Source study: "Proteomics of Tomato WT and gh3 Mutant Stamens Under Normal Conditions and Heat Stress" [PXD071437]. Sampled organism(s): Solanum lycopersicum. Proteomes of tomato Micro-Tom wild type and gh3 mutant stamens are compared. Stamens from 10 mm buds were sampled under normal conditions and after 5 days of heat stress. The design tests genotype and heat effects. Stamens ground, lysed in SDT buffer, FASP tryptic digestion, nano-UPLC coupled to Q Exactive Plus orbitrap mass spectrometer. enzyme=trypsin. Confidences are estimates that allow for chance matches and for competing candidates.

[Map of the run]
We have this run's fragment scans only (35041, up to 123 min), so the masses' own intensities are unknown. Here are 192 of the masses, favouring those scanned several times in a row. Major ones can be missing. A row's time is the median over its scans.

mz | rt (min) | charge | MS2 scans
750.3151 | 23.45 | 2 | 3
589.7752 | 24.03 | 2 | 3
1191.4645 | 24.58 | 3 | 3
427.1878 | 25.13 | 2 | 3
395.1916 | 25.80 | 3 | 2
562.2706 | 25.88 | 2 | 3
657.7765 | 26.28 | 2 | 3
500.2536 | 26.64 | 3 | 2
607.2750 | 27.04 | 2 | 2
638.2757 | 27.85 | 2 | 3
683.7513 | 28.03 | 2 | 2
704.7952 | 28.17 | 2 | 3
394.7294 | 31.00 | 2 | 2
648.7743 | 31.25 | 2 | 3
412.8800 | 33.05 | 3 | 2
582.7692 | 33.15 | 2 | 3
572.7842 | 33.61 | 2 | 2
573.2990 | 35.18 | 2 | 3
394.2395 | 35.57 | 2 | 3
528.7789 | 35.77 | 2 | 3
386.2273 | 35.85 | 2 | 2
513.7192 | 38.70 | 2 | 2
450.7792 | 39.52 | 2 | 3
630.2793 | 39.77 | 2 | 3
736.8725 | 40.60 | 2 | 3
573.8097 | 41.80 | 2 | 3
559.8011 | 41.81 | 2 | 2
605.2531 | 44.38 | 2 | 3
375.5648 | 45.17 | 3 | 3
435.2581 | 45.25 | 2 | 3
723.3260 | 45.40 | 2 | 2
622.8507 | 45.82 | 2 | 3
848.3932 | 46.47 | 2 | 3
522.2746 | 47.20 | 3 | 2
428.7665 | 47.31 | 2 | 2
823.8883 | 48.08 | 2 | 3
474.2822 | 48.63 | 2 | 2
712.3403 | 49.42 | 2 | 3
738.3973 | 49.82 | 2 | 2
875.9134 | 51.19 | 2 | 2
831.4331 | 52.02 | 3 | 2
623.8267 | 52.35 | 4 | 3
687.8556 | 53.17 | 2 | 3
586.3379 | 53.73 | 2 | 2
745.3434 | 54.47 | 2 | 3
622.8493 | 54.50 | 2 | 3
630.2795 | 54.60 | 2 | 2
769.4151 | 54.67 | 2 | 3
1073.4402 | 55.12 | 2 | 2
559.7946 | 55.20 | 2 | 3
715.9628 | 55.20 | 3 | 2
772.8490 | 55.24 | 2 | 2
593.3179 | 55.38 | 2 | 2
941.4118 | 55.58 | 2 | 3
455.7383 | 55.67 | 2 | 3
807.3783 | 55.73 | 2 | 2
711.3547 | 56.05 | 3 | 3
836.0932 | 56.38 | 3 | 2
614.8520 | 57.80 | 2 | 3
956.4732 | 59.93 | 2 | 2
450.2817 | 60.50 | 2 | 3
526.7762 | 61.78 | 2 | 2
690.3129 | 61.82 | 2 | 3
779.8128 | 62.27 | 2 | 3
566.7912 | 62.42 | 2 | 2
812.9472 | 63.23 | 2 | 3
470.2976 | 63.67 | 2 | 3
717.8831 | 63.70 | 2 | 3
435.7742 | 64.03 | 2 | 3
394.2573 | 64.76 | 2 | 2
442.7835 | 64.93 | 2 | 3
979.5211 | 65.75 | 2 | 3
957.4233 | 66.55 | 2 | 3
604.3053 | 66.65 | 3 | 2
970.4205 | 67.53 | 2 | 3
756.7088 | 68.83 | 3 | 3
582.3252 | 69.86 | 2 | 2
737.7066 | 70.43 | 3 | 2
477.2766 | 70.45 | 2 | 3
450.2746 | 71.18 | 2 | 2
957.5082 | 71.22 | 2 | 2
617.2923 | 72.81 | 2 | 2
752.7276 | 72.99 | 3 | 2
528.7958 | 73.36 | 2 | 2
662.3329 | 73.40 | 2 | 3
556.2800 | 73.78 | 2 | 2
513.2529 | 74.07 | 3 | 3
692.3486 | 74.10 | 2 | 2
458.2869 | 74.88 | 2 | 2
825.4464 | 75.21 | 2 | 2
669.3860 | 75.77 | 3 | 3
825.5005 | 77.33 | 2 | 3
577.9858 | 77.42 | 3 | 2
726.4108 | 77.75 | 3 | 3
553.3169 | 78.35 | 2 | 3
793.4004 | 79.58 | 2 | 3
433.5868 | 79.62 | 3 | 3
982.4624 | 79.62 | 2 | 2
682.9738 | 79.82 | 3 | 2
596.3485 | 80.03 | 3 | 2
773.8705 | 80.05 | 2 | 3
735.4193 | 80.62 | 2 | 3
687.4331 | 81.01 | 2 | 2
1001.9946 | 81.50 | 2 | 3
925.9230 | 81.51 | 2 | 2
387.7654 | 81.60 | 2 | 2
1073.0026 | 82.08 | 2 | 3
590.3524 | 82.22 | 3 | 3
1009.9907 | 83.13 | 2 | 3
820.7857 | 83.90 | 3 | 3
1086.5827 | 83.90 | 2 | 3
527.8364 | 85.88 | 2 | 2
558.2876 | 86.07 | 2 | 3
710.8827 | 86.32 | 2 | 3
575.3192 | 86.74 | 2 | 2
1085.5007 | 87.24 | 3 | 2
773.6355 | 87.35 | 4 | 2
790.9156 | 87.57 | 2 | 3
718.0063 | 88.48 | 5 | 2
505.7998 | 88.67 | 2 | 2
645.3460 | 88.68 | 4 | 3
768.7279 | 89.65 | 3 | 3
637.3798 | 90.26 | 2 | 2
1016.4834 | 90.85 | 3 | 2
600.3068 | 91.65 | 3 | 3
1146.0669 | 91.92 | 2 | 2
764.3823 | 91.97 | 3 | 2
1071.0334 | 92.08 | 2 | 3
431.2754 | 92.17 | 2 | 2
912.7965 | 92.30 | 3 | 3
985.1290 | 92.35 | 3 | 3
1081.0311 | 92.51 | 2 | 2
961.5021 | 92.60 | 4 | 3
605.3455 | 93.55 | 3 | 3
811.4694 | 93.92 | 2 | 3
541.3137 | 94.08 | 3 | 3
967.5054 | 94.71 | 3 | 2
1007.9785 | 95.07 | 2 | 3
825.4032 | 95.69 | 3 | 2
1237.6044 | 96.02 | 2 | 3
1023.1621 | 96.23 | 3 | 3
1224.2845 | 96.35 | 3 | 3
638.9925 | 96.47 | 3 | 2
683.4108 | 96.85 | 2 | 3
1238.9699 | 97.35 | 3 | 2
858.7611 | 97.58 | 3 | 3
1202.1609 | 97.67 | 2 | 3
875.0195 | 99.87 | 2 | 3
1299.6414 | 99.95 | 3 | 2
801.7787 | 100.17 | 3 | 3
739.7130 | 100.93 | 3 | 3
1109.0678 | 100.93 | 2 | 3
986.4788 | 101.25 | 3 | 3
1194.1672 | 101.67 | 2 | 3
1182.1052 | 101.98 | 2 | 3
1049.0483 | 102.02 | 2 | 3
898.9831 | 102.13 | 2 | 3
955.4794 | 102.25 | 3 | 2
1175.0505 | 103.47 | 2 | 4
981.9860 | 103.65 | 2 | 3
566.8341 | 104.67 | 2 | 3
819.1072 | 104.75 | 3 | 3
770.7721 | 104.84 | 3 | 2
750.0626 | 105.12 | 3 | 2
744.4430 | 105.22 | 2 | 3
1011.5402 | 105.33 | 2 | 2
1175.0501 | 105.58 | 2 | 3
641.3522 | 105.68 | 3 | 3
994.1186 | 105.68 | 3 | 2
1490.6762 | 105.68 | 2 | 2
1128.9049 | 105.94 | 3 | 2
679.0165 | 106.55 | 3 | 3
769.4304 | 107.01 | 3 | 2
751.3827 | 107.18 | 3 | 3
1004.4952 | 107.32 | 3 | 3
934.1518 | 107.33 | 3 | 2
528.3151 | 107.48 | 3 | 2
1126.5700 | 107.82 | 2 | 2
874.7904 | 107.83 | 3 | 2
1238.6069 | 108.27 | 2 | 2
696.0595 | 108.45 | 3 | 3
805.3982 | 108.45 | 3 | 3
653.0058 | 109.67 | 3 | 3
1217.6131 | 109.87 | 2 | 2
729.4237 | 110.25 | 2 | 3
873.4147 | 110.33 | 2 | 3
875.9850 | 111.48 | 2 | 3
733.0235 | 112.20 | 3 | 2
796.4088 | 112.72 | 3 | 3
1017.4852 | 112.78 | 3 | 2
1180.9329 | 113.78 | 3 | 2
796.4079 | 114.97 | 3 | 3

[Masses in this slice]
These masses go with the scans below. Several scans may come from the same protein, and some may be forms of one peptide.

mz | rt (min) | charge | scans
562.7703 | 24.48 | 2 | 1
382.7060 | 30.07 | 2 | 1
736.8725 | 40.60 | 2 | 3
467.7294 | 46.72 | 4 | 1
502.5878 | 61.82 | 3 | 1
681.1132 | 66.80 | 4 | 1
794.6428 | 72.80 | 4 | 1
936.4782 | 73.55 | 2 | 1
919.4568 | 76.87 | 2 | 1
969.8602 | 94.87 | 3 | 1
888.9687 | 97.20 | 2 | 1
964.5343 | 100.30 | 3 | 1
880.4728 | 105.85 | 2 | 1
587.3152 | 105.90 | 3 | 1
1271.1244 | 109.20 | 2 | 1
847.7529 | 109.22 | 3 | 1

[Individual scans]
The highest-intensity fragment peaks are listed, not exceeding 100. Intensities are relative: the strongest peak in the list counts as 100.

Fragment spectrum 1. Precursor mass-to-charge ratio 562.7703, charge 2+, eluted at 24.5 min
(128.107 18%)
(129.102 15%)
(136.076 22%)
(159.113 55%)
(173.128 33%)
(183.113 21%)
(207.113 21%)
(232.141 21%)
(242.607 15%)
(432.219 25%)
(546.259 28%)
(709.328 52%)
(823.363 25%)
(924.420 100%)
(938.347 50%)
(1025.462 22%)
Fragment assignments:
ion	m/z
y2+	232.141
y4+	432.219
y5+	546.259
y6+	709.328
y7+	823.363
y8+	924.420
y9+	1025.462
b2-H2O+	183.113
a2+	173.128
imm. Y	136.076
Peptide: VTTNYNAEGR
Confidence: confident, 99%
Not ruled out: none in contention
Source protein: Peptidase M1 alanyl aminopeptidase C-terminal domain-containing protein (A0A3Q7HW79)

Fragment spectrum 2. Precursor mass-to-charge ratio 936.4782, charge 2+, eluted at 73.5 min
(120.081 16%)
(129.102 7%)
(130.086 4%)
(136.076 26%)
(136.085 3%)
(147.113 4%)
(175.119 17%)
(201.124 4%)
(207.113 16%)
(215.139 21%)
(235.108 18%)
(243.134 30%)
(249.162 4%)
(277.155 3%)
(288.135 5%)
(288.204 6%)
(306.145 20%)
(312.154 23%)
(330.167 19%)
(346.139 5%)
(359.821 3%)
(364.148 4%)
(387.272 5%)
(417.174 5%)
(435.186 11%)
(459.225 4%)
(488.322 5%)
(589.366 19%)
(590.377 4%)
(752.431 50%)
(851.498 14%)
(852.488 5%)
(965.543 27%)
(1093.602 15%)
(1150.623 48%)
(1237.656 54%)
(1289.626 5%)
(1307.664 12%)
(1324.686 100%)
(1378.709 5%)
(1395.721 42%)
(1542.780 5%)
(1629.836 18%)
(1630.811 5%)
Fragment assignments:
ion	m/z
y1+	175.119
y2+	288.204
y3+	387.272
y4+	488.322
y5+	589.366
y6+	752.431
y7+	851.498
y8+	965.543
y9+	1093.602
y10+	1150.623
y11+	1237.656
y12+	1324.686
y13+	1395.721
y14+	1542.780
y15+	1629.836
b2+	243.134
b3+	330.167
y12-NH3+	1307.664
y13-NH3+	1378.709
b3-H2O+	312.154
b4-H2O+	459.225
a2+	215.139
int. TV	201.124
int. SF-CO	207.113
int. SF	235.108
int. SFA-H2O	288.135
int. SFA	306.145
int. ESF-H2O	346.139
int. ESF	364.148
int. ESFA	435.186
imm. F	120.081
imm. Y	136.076
Peptide: LESFASSGQNVYTTVLR
Confidence: confident, 99%
Not ruled out: none in contention
Source protein: Peptidase M1 alanyl aminopeptidase C-terminal domain-containing protein (A0A3Q7HW79)

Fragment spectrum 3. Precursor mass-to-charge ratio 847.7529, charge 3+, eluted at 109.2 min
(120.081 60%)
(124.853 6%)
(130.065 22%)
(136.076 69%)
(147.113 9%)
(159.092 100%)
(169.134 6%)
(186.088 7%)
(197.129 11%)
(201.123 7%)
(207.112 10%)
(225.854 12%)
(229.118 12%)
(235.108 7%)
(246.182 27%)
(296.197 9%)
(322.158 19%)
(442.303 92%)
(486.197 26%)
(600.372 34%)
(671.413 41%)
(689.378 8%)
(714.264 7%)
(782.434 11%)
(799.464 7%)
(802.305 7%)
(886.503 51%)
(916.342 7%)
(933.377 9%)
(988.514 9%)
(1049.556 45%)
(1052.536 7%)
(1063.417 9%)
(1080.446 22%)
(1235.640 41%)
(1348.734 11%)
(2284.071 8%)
Fragment assignments:
ion	m/z
y1+	147.113
y2+	246.182
y4+	442.303
y6+	600.372
y7+	671.413
y8+	799.464
y9+	886.503
y10+	1049.556
y11+	1235.640
y12+	1348.734
b5+	486.197
b9+	933.377
b10+	1080.446
y8-NH3+	782.434
b8-NH3+	802.305
b9-NH3+	916.342
b10-NH3+	1063.417
int. PV-CO	169.134
int. AN	186.088
int. PV	197.129
int. PVV	296.197
imm. F	120.081
imm. Y	136.076
imm. W	159.092
Peptide: DANNADFANFLLWYSQAGTPVVK
Confidence: confident, 99%
Not ruled out: none in contention
Source protein: Peptidase M1 alanyl aminopeptidase C-terminal domain-containing protein (A0A3Q7HW79)

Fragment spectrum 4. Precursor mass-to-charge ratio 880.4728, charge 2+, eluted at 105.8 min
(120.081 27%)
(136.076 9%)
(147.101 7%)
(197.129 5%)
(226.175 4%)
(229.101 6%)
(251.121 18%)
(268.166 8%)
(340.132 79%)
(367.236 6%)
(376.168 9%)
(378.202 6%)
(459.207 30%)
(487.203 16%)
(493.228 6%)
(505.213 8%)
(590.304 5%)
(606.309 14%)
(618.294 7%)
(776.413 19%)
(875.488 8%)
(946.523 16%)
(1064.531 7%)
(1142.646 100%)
Fragment assignments:
ion	m/z
y4+	378.202
y5+	493.228
y6+	606.309
y8+	776.413
y9+	875.488
y10+	946.523
y12+	1142.646
b4+	505.213
b5+	618.294
b3-H2O+	340.132
b4-H2O+	487.203
a5+	590.304
int. PV	197.129
int. PM	229.101
int. PVA	268.166
int. PVAV	367.236
int. PMF	376.168
imm. F	120.081
Peptide: EPMFIPVAVGLLDSSGK
Confidence: confident, 99%
Not ruled out: none in contention
Source protein: Peptidase M1 alanyl aminopeptidase C-terminal domain-containing protein (A0A3Q7HW79)

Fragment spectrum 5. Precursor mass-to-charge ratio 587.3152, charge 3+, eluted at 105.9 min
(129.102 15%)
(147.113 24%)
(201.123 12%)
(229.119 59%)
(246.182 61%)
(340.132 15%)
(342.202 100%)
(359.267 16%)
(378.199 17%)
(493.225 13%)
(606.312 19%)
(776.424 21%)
The same neutral mass as scan 4, in a different charge state and at about the same time. Recurring here: scan 4's y4+, y5+, y6+ and y8+.
Fragment assignments:
ion	m/z
y1+	147.113
y4+	378.199
y5+	493.225
y6+	606.312
y8+	776.424
y1-H2O+	129.102
b3-H2O+	340.132
int. LLD	342.202
Peptide: EPMFIPVAVGLLDSSGK
Confidence: probable, 90%
Not ruled out: none in contention
Source protein: Peptidase M1 alanyl aminopeptidase C-terminal domain-containing protein (A0A3Q7HW79)

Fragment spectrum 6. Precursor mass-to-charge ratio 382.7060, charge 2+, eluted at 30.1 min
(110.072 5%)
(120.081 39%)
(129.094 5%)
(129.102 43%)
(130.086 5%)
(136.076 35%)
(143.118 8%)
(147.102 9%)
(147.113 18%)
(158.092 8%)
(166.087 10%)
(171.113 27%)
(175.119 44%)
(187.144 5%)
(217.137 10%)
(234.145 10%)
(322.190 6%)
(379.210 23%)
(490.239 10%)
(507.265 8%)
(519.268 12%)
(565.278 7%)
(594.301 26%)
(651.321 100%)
Fragment assignments:
ion	m/z
y1+	175.119
y2+	322.190
y3+	379.210
y4+	507.265
y5+	594.301
y6+	651.321
b2+	171.113
y1-NH3+	158.092
y4-NH3+	490.239
a2+	143.118
imm. F	120.081
Peptide: LGSQGFR
Confidence: confident, 99%
Not ruled out: none in contention
Source protein: Peptidase M1 alanyl aminopeptidase C-terminal domain-containing protein (A0A3Q7HW79)

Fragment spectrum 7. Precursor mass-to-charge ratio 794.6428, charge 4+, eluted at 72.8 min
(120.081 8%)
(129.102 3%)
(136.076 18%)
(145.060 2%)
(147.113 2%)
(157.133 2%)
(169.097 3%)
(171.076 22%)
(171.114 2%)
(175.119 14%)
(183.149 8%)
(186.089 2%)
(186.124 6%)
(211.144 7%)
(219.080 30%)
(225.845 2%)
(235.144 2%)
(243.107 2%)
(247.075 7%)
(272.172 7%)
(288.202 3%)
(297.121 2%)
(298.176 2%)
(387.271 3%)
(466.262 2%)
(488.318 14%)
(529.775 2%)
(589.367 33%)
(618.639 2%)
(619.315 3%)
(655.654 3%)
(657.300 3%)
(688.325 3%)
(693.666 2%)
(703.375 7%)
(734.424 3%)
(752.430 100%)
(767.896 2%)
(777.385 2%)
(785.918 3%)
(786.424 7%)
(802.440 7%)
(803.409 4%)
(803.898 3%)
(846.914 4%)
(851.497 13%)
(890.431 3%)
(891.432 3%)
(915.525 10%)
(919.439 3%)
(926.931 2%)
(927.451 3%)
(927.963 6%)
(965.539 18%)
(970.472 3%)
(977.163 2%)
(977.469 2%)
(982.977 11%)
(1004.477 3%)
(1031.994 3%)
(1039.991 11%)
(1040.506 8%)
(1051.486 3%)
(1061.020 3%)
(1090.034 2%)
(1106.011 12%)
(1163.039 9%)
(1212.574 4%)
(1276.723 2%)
Compared with scan 2, the neutral mass is about 1303.60 Da heavier. The peaks in common include that scan's y1+, y2+, y3+, y4+, y5+, y6+, y7+ and y8+.
Fragment assignments:
ion	m/z
y1+	175.119
y2+	288.202
y3+	387.271
y4+	488.318
y5+	589.367
y6+	752.430
y7+	851.497
y8+	965.539
y27+++	977.163
b2+	247.075
b21++	1106.011
b22++	1163.039
b23++	1212.574
y6-H2O+	734.424
y17-NH3++	927.963
a2+	219.080
int. SG	145.060
int. PL-CO	183.149
int. GQ	186.089
int. GK	186.124
int. PL	211.144
int. QN	243.107
int. PLS	298.176
imm. F	120.081
imm. Y	136.076
Peptide: DMPLSSVHHDGKLESFASSGQNVYTTVLR
Confidence: probable, 90%
Not ruled out: none in contention
Source protein: Peptidase M1 alanyl aminopeptidase C-terminal domain-containing protein (A0A3Q7HW79)

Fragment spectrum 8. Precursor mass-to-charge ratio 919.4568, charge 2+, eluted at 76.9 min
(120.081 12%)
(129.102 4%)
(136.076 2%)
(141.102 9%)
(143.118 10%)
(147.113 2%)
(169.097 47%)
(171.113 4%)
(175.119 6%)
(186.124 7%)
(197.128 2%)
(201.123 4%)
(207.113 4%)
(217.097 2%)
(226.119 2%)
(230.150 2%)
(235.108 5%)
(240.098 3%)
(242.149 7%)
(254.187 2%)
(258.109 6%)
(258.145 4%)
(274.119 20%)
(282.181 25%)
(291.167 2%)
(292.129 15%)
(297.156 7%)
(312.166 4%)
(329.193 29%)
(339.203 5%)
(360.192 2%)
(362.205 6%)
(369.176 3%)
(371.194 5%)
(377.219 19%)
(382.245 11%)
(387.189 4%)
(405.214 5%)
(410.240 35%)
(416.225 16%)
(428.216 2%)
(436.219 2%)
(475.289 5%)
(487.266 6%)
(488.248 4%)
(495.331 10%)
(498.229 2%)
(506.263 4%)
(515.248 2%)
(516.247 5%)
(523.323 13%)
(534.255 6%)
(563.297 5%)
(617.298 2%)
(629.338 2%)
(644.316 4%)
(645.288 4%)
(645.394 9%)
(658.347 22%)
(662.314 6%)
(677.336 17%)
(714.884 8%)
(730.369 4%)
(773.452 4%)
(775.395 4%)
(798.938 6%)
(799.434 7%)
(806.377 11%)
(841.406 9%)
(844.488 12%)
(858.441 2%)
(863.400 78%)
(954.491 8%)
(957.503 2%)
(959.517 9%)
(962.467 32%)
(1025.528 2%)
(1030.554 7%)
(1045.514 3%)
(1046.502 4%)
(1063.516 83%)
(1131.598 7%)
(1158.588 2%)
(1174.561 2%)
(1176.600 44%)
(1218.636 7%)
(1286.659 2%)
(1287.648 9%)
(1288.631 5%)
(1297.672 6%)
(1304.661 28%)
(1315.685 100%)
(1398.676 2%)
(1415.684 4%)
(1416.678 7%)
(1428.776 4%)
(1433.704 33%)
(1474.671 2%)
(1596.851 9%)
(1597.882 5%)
Fragment assignments:
ion	m/z
y1+	175.119
y3+	329.193
y4+	416.225
y5+	563.297
y6+	677.336
y7+	806.377
y8+	863.400
y9+	962.467
y10+	1063.516
y11+	1176.600
y12+	1304.661
y13+	1433.704
b2+	235.108
b3+	292.129
b4+	405.214
b5+	534.255
b6+	662.314
b7+	775.395
y3-NH3+	312.166
y10-H2O+	1045.514
y11-H2O+	1158.588
y12-H2O+	1286.659
y13-H2O+	1415.684
y13-NH3+	1416.678
b2-H2O+	217.097
b3-H2O+	274.119
b5-H2O+	516.247
b6-NH3+	645.288
b8-H2O+	858.441
b9-H2O+	957.503
a2+	207.113
a4+	377.219
a5+	506.263
int. GI-CO	143.118
int. GI	171.113
int. TV	201.123
int. EQ-H2O	240.098
int. EQ	258.109
int. SGI	258.145
int. IEQ	371.194
int. SGIE	387.189
int. GIEQ	428.216
imm. F	120.081
Peptide: FSGIEQLTVGENFSPGR
Confidence: confident, 99%
Not ruled out: none in contention
Source protein: Stress-response A/B barrel domain-containing protein (A0A3Q7H8X5)
Probably co-isolated: GAIPALPSTADAQGLIAGSK (2+), giving y1+ 147.113, b3+ 242.149, y3+ 291.167, b4+ 339.203, y4+ 362.205, b5+ 410.240, y5+ 475.289, b6+ 523.323, y7+ 645.394, y8+ 773.452, y9+ 844.488, y10+ 959.517, y11+ 1030.554, y12+ 1131.598, y13+ 1218.636, y14+ 1315.685, y15+ 1428.776, y17+ 1596.851

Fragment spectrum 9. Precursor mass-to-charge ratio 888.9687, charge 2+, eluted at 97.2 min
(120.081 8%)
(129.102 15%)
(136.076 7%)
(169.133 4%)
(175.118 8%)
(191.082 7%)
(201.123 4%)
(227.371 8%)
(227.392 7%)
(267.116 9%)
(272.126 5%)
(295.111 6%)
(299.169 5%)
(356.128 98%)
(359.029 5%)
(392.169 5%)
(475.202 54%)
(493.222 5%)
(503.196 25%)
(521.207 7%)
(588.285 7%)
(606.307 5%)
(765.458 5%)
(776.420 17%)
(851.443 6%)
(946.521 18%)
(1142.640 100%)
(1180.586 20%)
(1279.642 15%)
Fragment assignments:
ion	m/z
y5+	493.222
y6+	606.307
y8+	776.420
y10+	946.521
y12+	1142.640
b4+	521.207
y1-H2O+	129.102
b3-H2O+	356.128
b4-H2O+	503.196
int. M(ox)F-CO	267.116
int. M(ox)F	295.111
imm. F	120.081
Peptide: EPM(ox)FIPVAVGLLDSSGK at M+1
Confidence: probable, 90%
Not ruled out: none in contention
Source protein: Peptidase M1 alanyl aminopeptidase C-terminal domain-containing protein (A0A3Q7HW79)

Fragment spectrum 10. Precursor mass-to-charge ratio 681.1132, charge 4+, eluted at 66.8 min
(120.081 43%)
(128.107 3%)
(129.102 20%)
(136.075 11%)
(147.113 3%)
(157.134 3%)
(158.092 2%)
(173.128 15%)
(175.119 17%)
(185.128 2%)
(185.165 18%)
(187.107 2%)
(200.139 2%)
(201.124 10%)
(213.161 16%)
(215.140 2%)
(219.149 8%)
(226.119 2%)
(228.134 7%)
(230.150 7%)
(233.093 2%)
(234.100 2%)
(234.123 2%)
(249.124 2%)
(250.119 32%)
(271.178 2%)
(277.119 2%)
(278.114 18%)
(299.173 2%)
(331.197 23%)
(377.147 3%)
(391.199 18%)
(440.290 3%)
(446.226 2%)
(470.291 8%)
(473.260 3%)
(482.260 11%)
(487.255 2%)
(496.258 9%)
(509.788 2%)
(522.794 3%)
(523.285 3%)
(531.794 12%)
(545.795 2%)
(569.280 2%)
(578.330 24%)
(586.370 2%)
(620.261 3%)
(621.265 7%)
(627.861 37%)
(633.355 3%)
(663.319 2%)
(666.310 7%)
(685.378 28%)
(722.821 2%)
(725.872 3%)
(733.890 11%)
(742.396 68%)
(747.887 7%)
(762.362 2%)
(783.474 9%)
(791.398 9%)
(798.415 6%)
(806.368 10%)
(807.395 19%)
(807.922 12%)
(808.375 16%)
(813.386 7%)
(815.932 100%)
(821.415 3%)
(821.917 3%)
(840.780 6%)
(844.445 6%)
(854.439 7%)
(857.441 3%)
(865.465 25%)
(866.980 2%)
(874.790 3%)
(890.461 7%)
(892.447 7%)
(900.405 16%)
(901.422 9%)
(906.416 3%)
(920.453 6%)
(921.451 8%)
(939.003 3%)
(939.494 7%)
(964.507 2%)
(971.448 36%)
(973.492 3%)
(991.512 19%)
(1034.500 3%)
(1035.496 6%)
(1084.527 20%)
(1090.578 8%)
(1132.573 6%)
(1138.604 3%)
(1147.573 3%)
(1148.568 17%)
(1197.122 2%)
Fragment assignments:
ion	m/z
y1+	175.119
y7+	783.474
y8++	470.291
y10++	578.330
y11++	627.861
y12++	685.378
y13++	742.396
y14++	815.932
y15++	865.465
y16++	939.003
y19++	1132.573
y21+++	840.780
b2+	201.124
b7+	844.445
b8+	991.512
b8++	496.258
b9+	1090.578
b9++	545.795
y1-NH3+	158.092
y2-NH3+	271.178
y13-NH3++	733.890
b4-NH3+	440.290
b8-H2O+	973.492
b8-H2O++	487.255
a2+	173.128
int. VS	187.107
int. TK	230.150
int. EF-CO	249.124
int. EF	277.119
int. FND	377.147
imm. F	120.081
Peptide: VTKKEEEFVFNDVSERPTPSILR at M+1
Confidence: confident, 99%
Not ruled out: none in contention
Source protein: Peptidase M1 alanyl aminopeptidase C-terminal domain-containing protein (A0A3Q7HW79)

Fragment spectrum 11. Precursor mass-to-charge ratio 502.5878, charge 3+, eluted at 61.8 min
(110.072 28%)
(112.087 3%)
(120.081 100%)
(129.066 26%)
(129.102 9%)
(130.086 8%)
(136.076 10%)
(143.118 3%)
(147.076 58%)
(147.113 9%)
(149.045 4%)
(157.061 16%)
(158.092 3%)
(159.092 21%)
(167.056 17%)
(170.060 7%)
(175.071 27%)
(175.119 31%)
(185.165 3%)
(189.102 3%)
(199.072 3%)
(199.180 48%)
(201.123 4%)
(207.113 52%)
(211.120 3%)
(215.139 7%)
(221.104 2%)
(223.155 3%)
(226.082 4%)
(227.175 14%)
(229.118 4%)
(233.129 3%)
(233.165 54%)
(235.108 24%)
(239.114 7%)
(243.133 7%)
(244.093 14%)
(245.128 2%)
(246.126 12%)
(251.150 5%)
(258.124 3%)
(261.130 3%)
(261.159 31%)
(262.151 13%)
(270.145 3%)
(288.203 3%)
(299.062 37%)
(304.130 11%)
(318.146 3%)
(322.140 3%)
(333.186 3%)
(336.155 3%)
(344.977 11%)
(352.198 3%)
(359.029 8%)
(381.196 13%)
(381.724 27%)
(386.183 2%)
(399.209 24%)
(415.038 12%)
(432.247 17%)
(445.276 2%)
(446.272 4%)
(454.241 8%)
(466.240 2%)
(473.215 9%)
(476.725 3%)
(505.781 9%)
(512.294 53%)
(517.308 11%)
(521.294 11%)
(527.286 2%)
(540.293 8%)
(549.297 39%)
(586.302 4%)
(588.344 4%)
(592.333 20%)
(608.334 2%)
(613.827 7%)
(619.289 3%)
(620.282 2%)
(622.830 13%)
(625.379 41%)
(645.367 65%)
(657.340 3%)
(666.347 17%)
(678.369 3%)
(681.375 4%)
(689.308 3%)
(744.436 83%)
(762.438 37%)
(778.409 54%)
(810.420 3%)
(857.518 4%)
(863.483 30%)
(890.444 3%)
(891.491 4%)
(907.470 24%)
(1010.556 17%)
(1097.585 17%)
Fragment assignments:
ion	m/z
y1+	175.119
y2+	262.151
y3+	399.209
y4+	512.294
y5+	625.379
y6+	762.438
y6++	381.724
y7+	863.483
y7++	432.247
y8+	1010.556
y8++	505.781
y9+	1097.585
y9++	549.297
y10++	622.830
y11++	666.347
b2+	175.071
y1-NH3+	158.092
y3-H2O+	381.196
y9-H2O++	540.293
y10-H2O++	613.827
y11-H2O++	657.340
b2-H2O+	157.061
b3-H2O+	244.093
a2+	147.076
int. IL-CO	199.180
int. SF-CO	207.113
int. TH-CO	211.120
int. TH-H2O	221.104
int. HI-CO	223.155
int. IL	227.175
int. SF	235.108
int. TH	239.114
int. HI	251.150
int. SSF-H2O	304.130
int. SFT-H2O	318.146
int. SSF	322.140
int. SFT	336.155
int. THI	352.198
int. FTH	386.183
int. SFTH	473.215
imm. H	110.072
imm. R-NH3	112.087
imm. F	120.081
Peptide: SSSFSFTHILHSR
Confidence: confident, 99%
Not ruled out: none in contention
Source protein: Stress-response A/B barrel domain-containing protein (A0A3Q7H8X5)

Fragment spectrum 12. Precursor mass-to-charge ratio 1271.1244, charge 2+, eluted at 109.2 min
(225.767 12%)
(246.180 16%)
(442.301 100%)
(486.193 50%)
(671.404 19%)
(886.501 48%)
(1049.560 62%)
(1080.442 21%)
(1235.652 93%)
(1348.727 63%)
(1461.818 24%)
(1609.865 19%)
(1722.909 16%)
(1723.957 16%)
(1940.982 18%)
The same neutral mass as scan 3, at another charge and at about the same time. Recurring here: that scan's b10+, y2+, y4+, y7+, y9+, y10+, y11+ and y12+.
Fragment assignments:
ion	m/z
y2+	246.180
y4+	442.301
y7+	671.404
y9+	886.501
y10+	1049.560
y11+	1235.652
y12+	1348.727
y13+	1461.818
y15+	1722.909
b5+	486.193
b10+	1080.442
Peptide: DANNADFANFLLWYSQAGTPVVK
Confidence: probable, 90%
Not ruled out: none in contention
Source protein: Peptidase M1 alanyl aminopeptidase C-terminal domain-containing protein (A0A3Q7HW79)

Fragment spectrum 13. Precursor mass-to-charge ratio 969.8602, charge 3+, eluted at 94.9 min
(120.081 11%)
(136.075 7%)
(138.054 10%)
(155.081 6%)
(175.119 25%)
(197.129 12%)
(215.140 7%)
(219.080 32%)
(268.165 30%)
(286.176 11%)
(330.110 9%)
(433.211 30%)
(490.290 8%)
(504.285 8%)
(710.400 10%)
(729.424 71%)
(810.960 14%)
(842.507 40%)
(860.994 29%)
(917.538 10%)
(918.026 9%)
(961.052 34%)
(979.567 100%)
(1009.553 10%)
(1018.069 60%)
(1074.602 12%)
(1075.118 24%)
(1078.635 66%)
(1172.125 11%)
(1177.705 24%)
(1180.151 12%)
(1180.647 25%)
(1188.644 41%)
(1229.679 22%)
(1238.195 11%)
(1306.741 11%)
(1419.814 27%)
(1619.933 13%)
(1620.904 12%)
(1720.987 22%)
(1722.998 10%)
Fragment assignments:
ion	m/z
y1+	175.119
y7+	729.424
y8+	842.507
y9+	979.567
y9++	490.290
y10+	1078.635
y11+	1177.705
y13+	1419.814
y13++	710.400
y15+	1619.933
y16+	1720.987
y16++	860.994
y17++	917.538
y18++	961.052
y19++	1018.069
y20++	1074.602
y22++	1188.644
y23++	1238.195
b2+	215.140
b3+	286.176
b4+	433.211
y19-NH3++	1009.553
y22-NH3++	1180.151
y23-NH3++	1229.679
b2-H2O+	197.129
b3-H2O+	268.165
int. GP	155.081
int. AM(ox)	219.080
y22-NH3++ isotope	1180.647
Peptide: LTAM(ox)VNNLNSLTSLNQVVHLSSGPLIR
Confidence: confident, 99%
Not ruled out: none in contention
Source protein: Stress-response A/B barrel domain-containing protein (A0A3Q7H8X5)

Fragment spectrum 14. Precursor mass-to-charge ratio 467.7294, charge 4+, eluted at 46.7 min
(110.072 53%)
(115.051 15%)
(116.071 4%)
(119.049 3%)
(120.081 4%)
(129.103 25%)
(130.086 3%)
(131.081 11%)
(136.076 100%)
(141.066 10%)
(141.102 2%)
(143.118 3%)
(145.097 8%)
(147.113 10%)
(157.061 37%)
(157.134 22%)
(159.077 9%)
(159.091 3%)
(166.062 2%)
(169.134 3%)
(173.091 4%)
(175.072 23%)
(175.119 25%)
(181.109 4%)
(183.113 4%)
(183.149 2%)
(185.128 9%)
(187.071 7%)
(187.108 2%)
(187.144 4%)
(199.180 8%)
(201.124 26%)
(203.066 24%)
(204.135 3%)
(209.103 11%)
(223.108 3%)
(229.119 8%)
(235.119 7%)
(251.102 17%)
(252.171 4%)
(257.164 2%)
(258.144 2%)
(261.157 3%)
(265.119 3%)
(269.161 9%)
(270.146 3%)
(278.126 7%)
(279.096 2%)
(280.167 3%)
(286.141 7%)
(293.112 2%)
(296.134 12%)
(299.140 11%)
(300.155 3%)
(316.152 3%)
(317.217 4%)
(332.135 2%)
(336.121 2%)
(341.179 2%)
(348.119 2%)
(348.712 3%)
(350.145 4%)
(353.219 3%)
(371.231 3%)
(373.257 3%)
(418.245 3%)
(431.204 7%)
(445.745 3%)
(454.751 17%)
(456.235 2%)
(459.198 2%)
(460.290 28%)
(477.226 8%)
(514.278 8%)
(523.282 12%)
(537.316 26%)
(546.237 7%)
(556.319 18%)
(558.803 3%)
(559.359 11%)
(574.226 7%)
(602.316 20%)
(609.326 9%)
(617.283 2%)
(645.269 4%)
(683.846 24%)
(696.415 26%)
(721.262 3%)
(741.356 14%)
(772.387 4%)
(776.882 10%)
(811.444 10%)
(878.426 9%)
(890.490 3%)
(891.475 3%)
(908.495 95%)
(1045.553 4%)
Fragment assignments:
ion	m/z
y1+	175.119
y3+	373.257
y4+	460.290
y5+	559.359
y6+	696.415
y6++	348.712
y7+	811.444
y8+	908.495
y8++	454.751
y9+	1045.553
y9++	523.282
y10++	558.803
y11++	602.316
y12++	683.846
y12+++	456.235
y13++	741.356
y14++	776.882
b2+	203.066
b3+	316.152
y2-NH3+	257.164
y8-H2O+	890.490
y8-NH3+	891.475
y8-H2O++	445.745
y9-H2O++	514.278
a2+	175.072
int. SA-CO	131.081
int. SA-H2O	141.066
int. LA-CO	157.134
int. SA	159.077
int. AH-CO	181.109
int. LA	185.128
int. AD	187.071
int. VS	187.108
int. DL-CO	201.124
int. AH	209.103
int. YS-CO	223.108
int. DL	229.119
int. HP	235.119
int. YS	251.102
int. SAH-H2O	278.126
int. DY	279.096
int. SAH	296.134
int. DLA	300.155
int. HPD	350.145
int. YSAH	459.198
imm. H	110.072
imm. Y	136.076
Peptide: SDLADYSAHPDHVSVVR
Confidence: confident, 99%
Not ruled out: none in contention
Source protein: Stress-response A/B barrel domain-containing protein (A0A3Q7H8X5)

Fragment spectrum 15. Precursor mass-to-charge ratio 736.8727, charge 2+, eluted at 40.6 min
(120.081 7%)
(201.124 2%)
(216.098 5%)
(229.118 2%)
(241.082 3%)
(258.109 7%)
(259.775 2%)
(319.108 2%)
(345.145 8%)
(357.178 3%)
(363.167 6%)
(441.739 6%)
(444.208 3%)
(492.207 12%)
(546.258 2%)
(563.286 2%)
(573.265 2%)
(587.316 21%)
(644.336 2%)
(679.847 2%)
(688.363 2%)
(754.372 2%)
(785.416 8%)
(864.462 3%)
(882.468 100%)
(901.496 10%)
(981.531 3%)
Fragment assignments:
ion	m/z
y6+	587.316
y7+	688.363
y8+	785.416
y9+	882.468
y9++	441.739
y10+	981.531
b3+	363.167
b4+	492.207
y2-NH3+	201.124
y9-H2O+	864.462
b5-H2O+	573.265
int. SQ	216.098
int. EV	229.118
int. QE	258.109
int. QEV	357.178
int. SQEV	444.208
imm. F	120.081
Peptide: FSQEVPPTPGQSAK
Confidence: probable, 90%
Not ruled out: none in contention
Source protein: Peptidase M1 alanyl aminopeptidase C-terminal domain-containing protein (A0A3Q7HW79)

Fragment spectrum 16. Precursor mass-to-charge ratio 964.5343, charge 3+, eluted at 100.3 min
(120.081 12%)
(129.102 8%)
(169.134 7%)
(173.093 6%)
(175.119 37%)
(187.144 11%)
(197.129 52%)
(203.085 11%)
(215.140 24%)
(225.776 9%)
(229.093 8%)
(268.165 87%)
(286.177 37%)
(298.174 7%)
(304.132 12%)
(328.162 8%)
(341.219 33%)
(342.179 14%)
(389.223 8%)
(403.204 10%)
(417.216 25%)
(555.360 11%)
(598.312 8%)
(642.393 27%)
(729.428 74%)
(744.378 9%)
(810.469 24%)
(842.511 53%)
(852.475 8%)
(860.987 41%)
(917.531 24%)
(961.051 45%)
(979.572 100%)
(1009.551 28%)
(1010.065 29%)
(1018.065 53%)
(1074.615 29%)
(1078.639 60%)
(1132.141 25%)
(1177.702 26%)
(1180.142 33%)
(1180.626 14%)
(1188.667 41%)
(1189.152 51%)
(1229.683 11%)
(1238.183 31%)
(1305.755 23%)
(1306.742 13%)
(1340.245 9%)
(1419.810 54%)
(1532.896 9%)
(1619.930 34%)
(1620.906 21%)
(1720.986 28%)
Compared with scan 13, this peptide measures about 15.98 Da lighter. The peaks in common include scan 13's y16+, y16++, y17++, y18++, y19++, y20++, y22++ and y23++.
Fragment assignments:
ion	m/z
y1+	175.119
y5+	555.360
y6+	642.393
y7+	729.428
y8+	842.511
y9+	979.572
y10+	1078.639
y11+	1177.702
y12+	1305.755
y13+	1419.810
y14+	1532.896
y15+	1619.930
y15++	810.469
y16+	1720.986
y16++	860.987
y17++	917.531
y18++	961.051
y19++	1018.065
y20++	1074.615
y22++	1188.667
y23++	1238.183
b2+	215.140
b3+	286.177
b4+	417.216
b7+	744.378
y16-NH3++	852.475
y19-NH3++	1009.551
y22-NH3++	1180.142
y23-NH3++	1229.683
b2-H2O+	197.129
b3-H2O+	268.165
a2+	187.144
a4+	389.223
int. TA	173.093
int. AM	203.085
int. NN	229.093
int. TAM	304.132
int. VNN	328.162
int. NNL	342.179
int. TAMV	403.204
Peptide: LTAMVNNLNSLTSLNQVVHLSSGPLIR
Confidence: confident, 99%
Not ruled out: none in contention
Source protein: Stress-response A/B barrel domain-containing protein (A0A3Q7H8X5)

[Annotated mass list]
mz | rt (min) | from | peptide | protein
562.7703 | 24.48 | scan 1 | VTTNYNAEGR | Peptidase M1 alanyl aminopeptidase C-terminal domain-containing protein (A0A3Q7HW79)
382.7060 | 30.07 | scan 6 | LGSQGFR | Peptidase M1 alanyl aminopeptidase C-terminal domain-containing protein (A0A3Q7HW79)
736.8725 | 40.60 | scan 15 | FSQEVPPTPGQSAK | Peptidase M1 alanyl aminopeptidase C-terminal domain-containing protein (A0A3Q7HW79)
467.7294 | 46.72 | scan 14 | SDLADYSAHPDHVSVVR | Stress-response A/B barrel domain-containing protein (A0A3Q7H8X5)
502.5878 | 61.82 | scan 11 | SSSFSFTHILHSR | Stress-response A/B barrel domain-containing protein (A0A3Q7H8X5)
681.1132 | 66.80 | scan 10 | VTKKEEEFVFNDVSERPTPSILR at M+1 | Peptidase M1 alanyl aminopeptidase C-terminal domain-containing protein (A0A3Q7HW79)
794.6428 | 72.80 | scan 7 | DMPLSSVHHDGKLESFASSGQNVYTTVLR | Peptidase M1 alanyl aminopeptidase C-terminal domain-containing protein (A0A3Q7HW79)
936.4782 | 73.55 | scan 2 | LESFASSGQNVYTTVLR | Peptidase M1 alanyl aminopeptidase C-terminal domain-containing protein (A0A3Q7HW79)
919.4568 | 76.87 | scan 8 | FSGIEQLTVGENFSPGR | Stress-response A/B barrel domain-containing protein (A0A3Q7H8X5)
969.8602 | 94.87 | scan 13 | LTAM(ox)VNNLNSLTSLNQVVHLSSGPLIR | Stress-response A/B barrel domain-containing protein (A0A3Q7H8X5)
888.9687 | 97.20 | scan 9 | EPM(ox)FIPVAVGLLDSSGK at M+1 | Peptidase M1 alanyl aminopeptidase C-terminal domain-containing protein (A0A3Q7HW79)
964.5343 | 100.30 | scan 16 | LTAMVNNLNSLTSLNQVVHLSSGPLIR | Stress-response A/B barrel domain-containing protein (A0A3Q7H8X5)
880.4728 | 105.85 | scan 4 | EPMFIPVAVGLLDSSGK | Peptidase M1 alanyl aminopeptidase C-terminal domain-containing protein (A0A3Q7HW79)
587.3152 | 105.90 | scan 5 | EPMFIPVAVGLLDSSGK | Peptidase M1 alanyl aminopeptidase C-terminal domain-containing protein (A0A3Q7HW79)
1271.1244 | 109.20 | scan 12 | DANNADFANFLLWYSQAGTPVVK | Peptidase M1 alanyl aminopeptidase C-terminal domain-containing protein (A0A3Q7HW79)
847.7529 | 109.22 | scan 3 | DANNADFANFLLWYSQAGTPVVK | Peptidase M1 alanyl aminopeptidase C-terminal domain-containing protein (A0A3Q7HW79)

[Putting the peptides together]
- Scans 1, 2, 3, 4, 5, 6, 7, 9, 10, 12 and 15: 8 peptides of Peptidase M1 alanyl aminopeptidase C-terminal domain-containing protein (A0A3Q7HW79). These scans cover residues 6-12, 38-70 and 76-158 of its 494 residues.
- Scans 8, 11, 13, 14 and 16: 4 peptides of Stress-response A/B barrel domain-containing protein (A0A3Q7H8X5). These scans cover residues 33-59, 62-74, 79-95 and 157-173 of its 207 residues.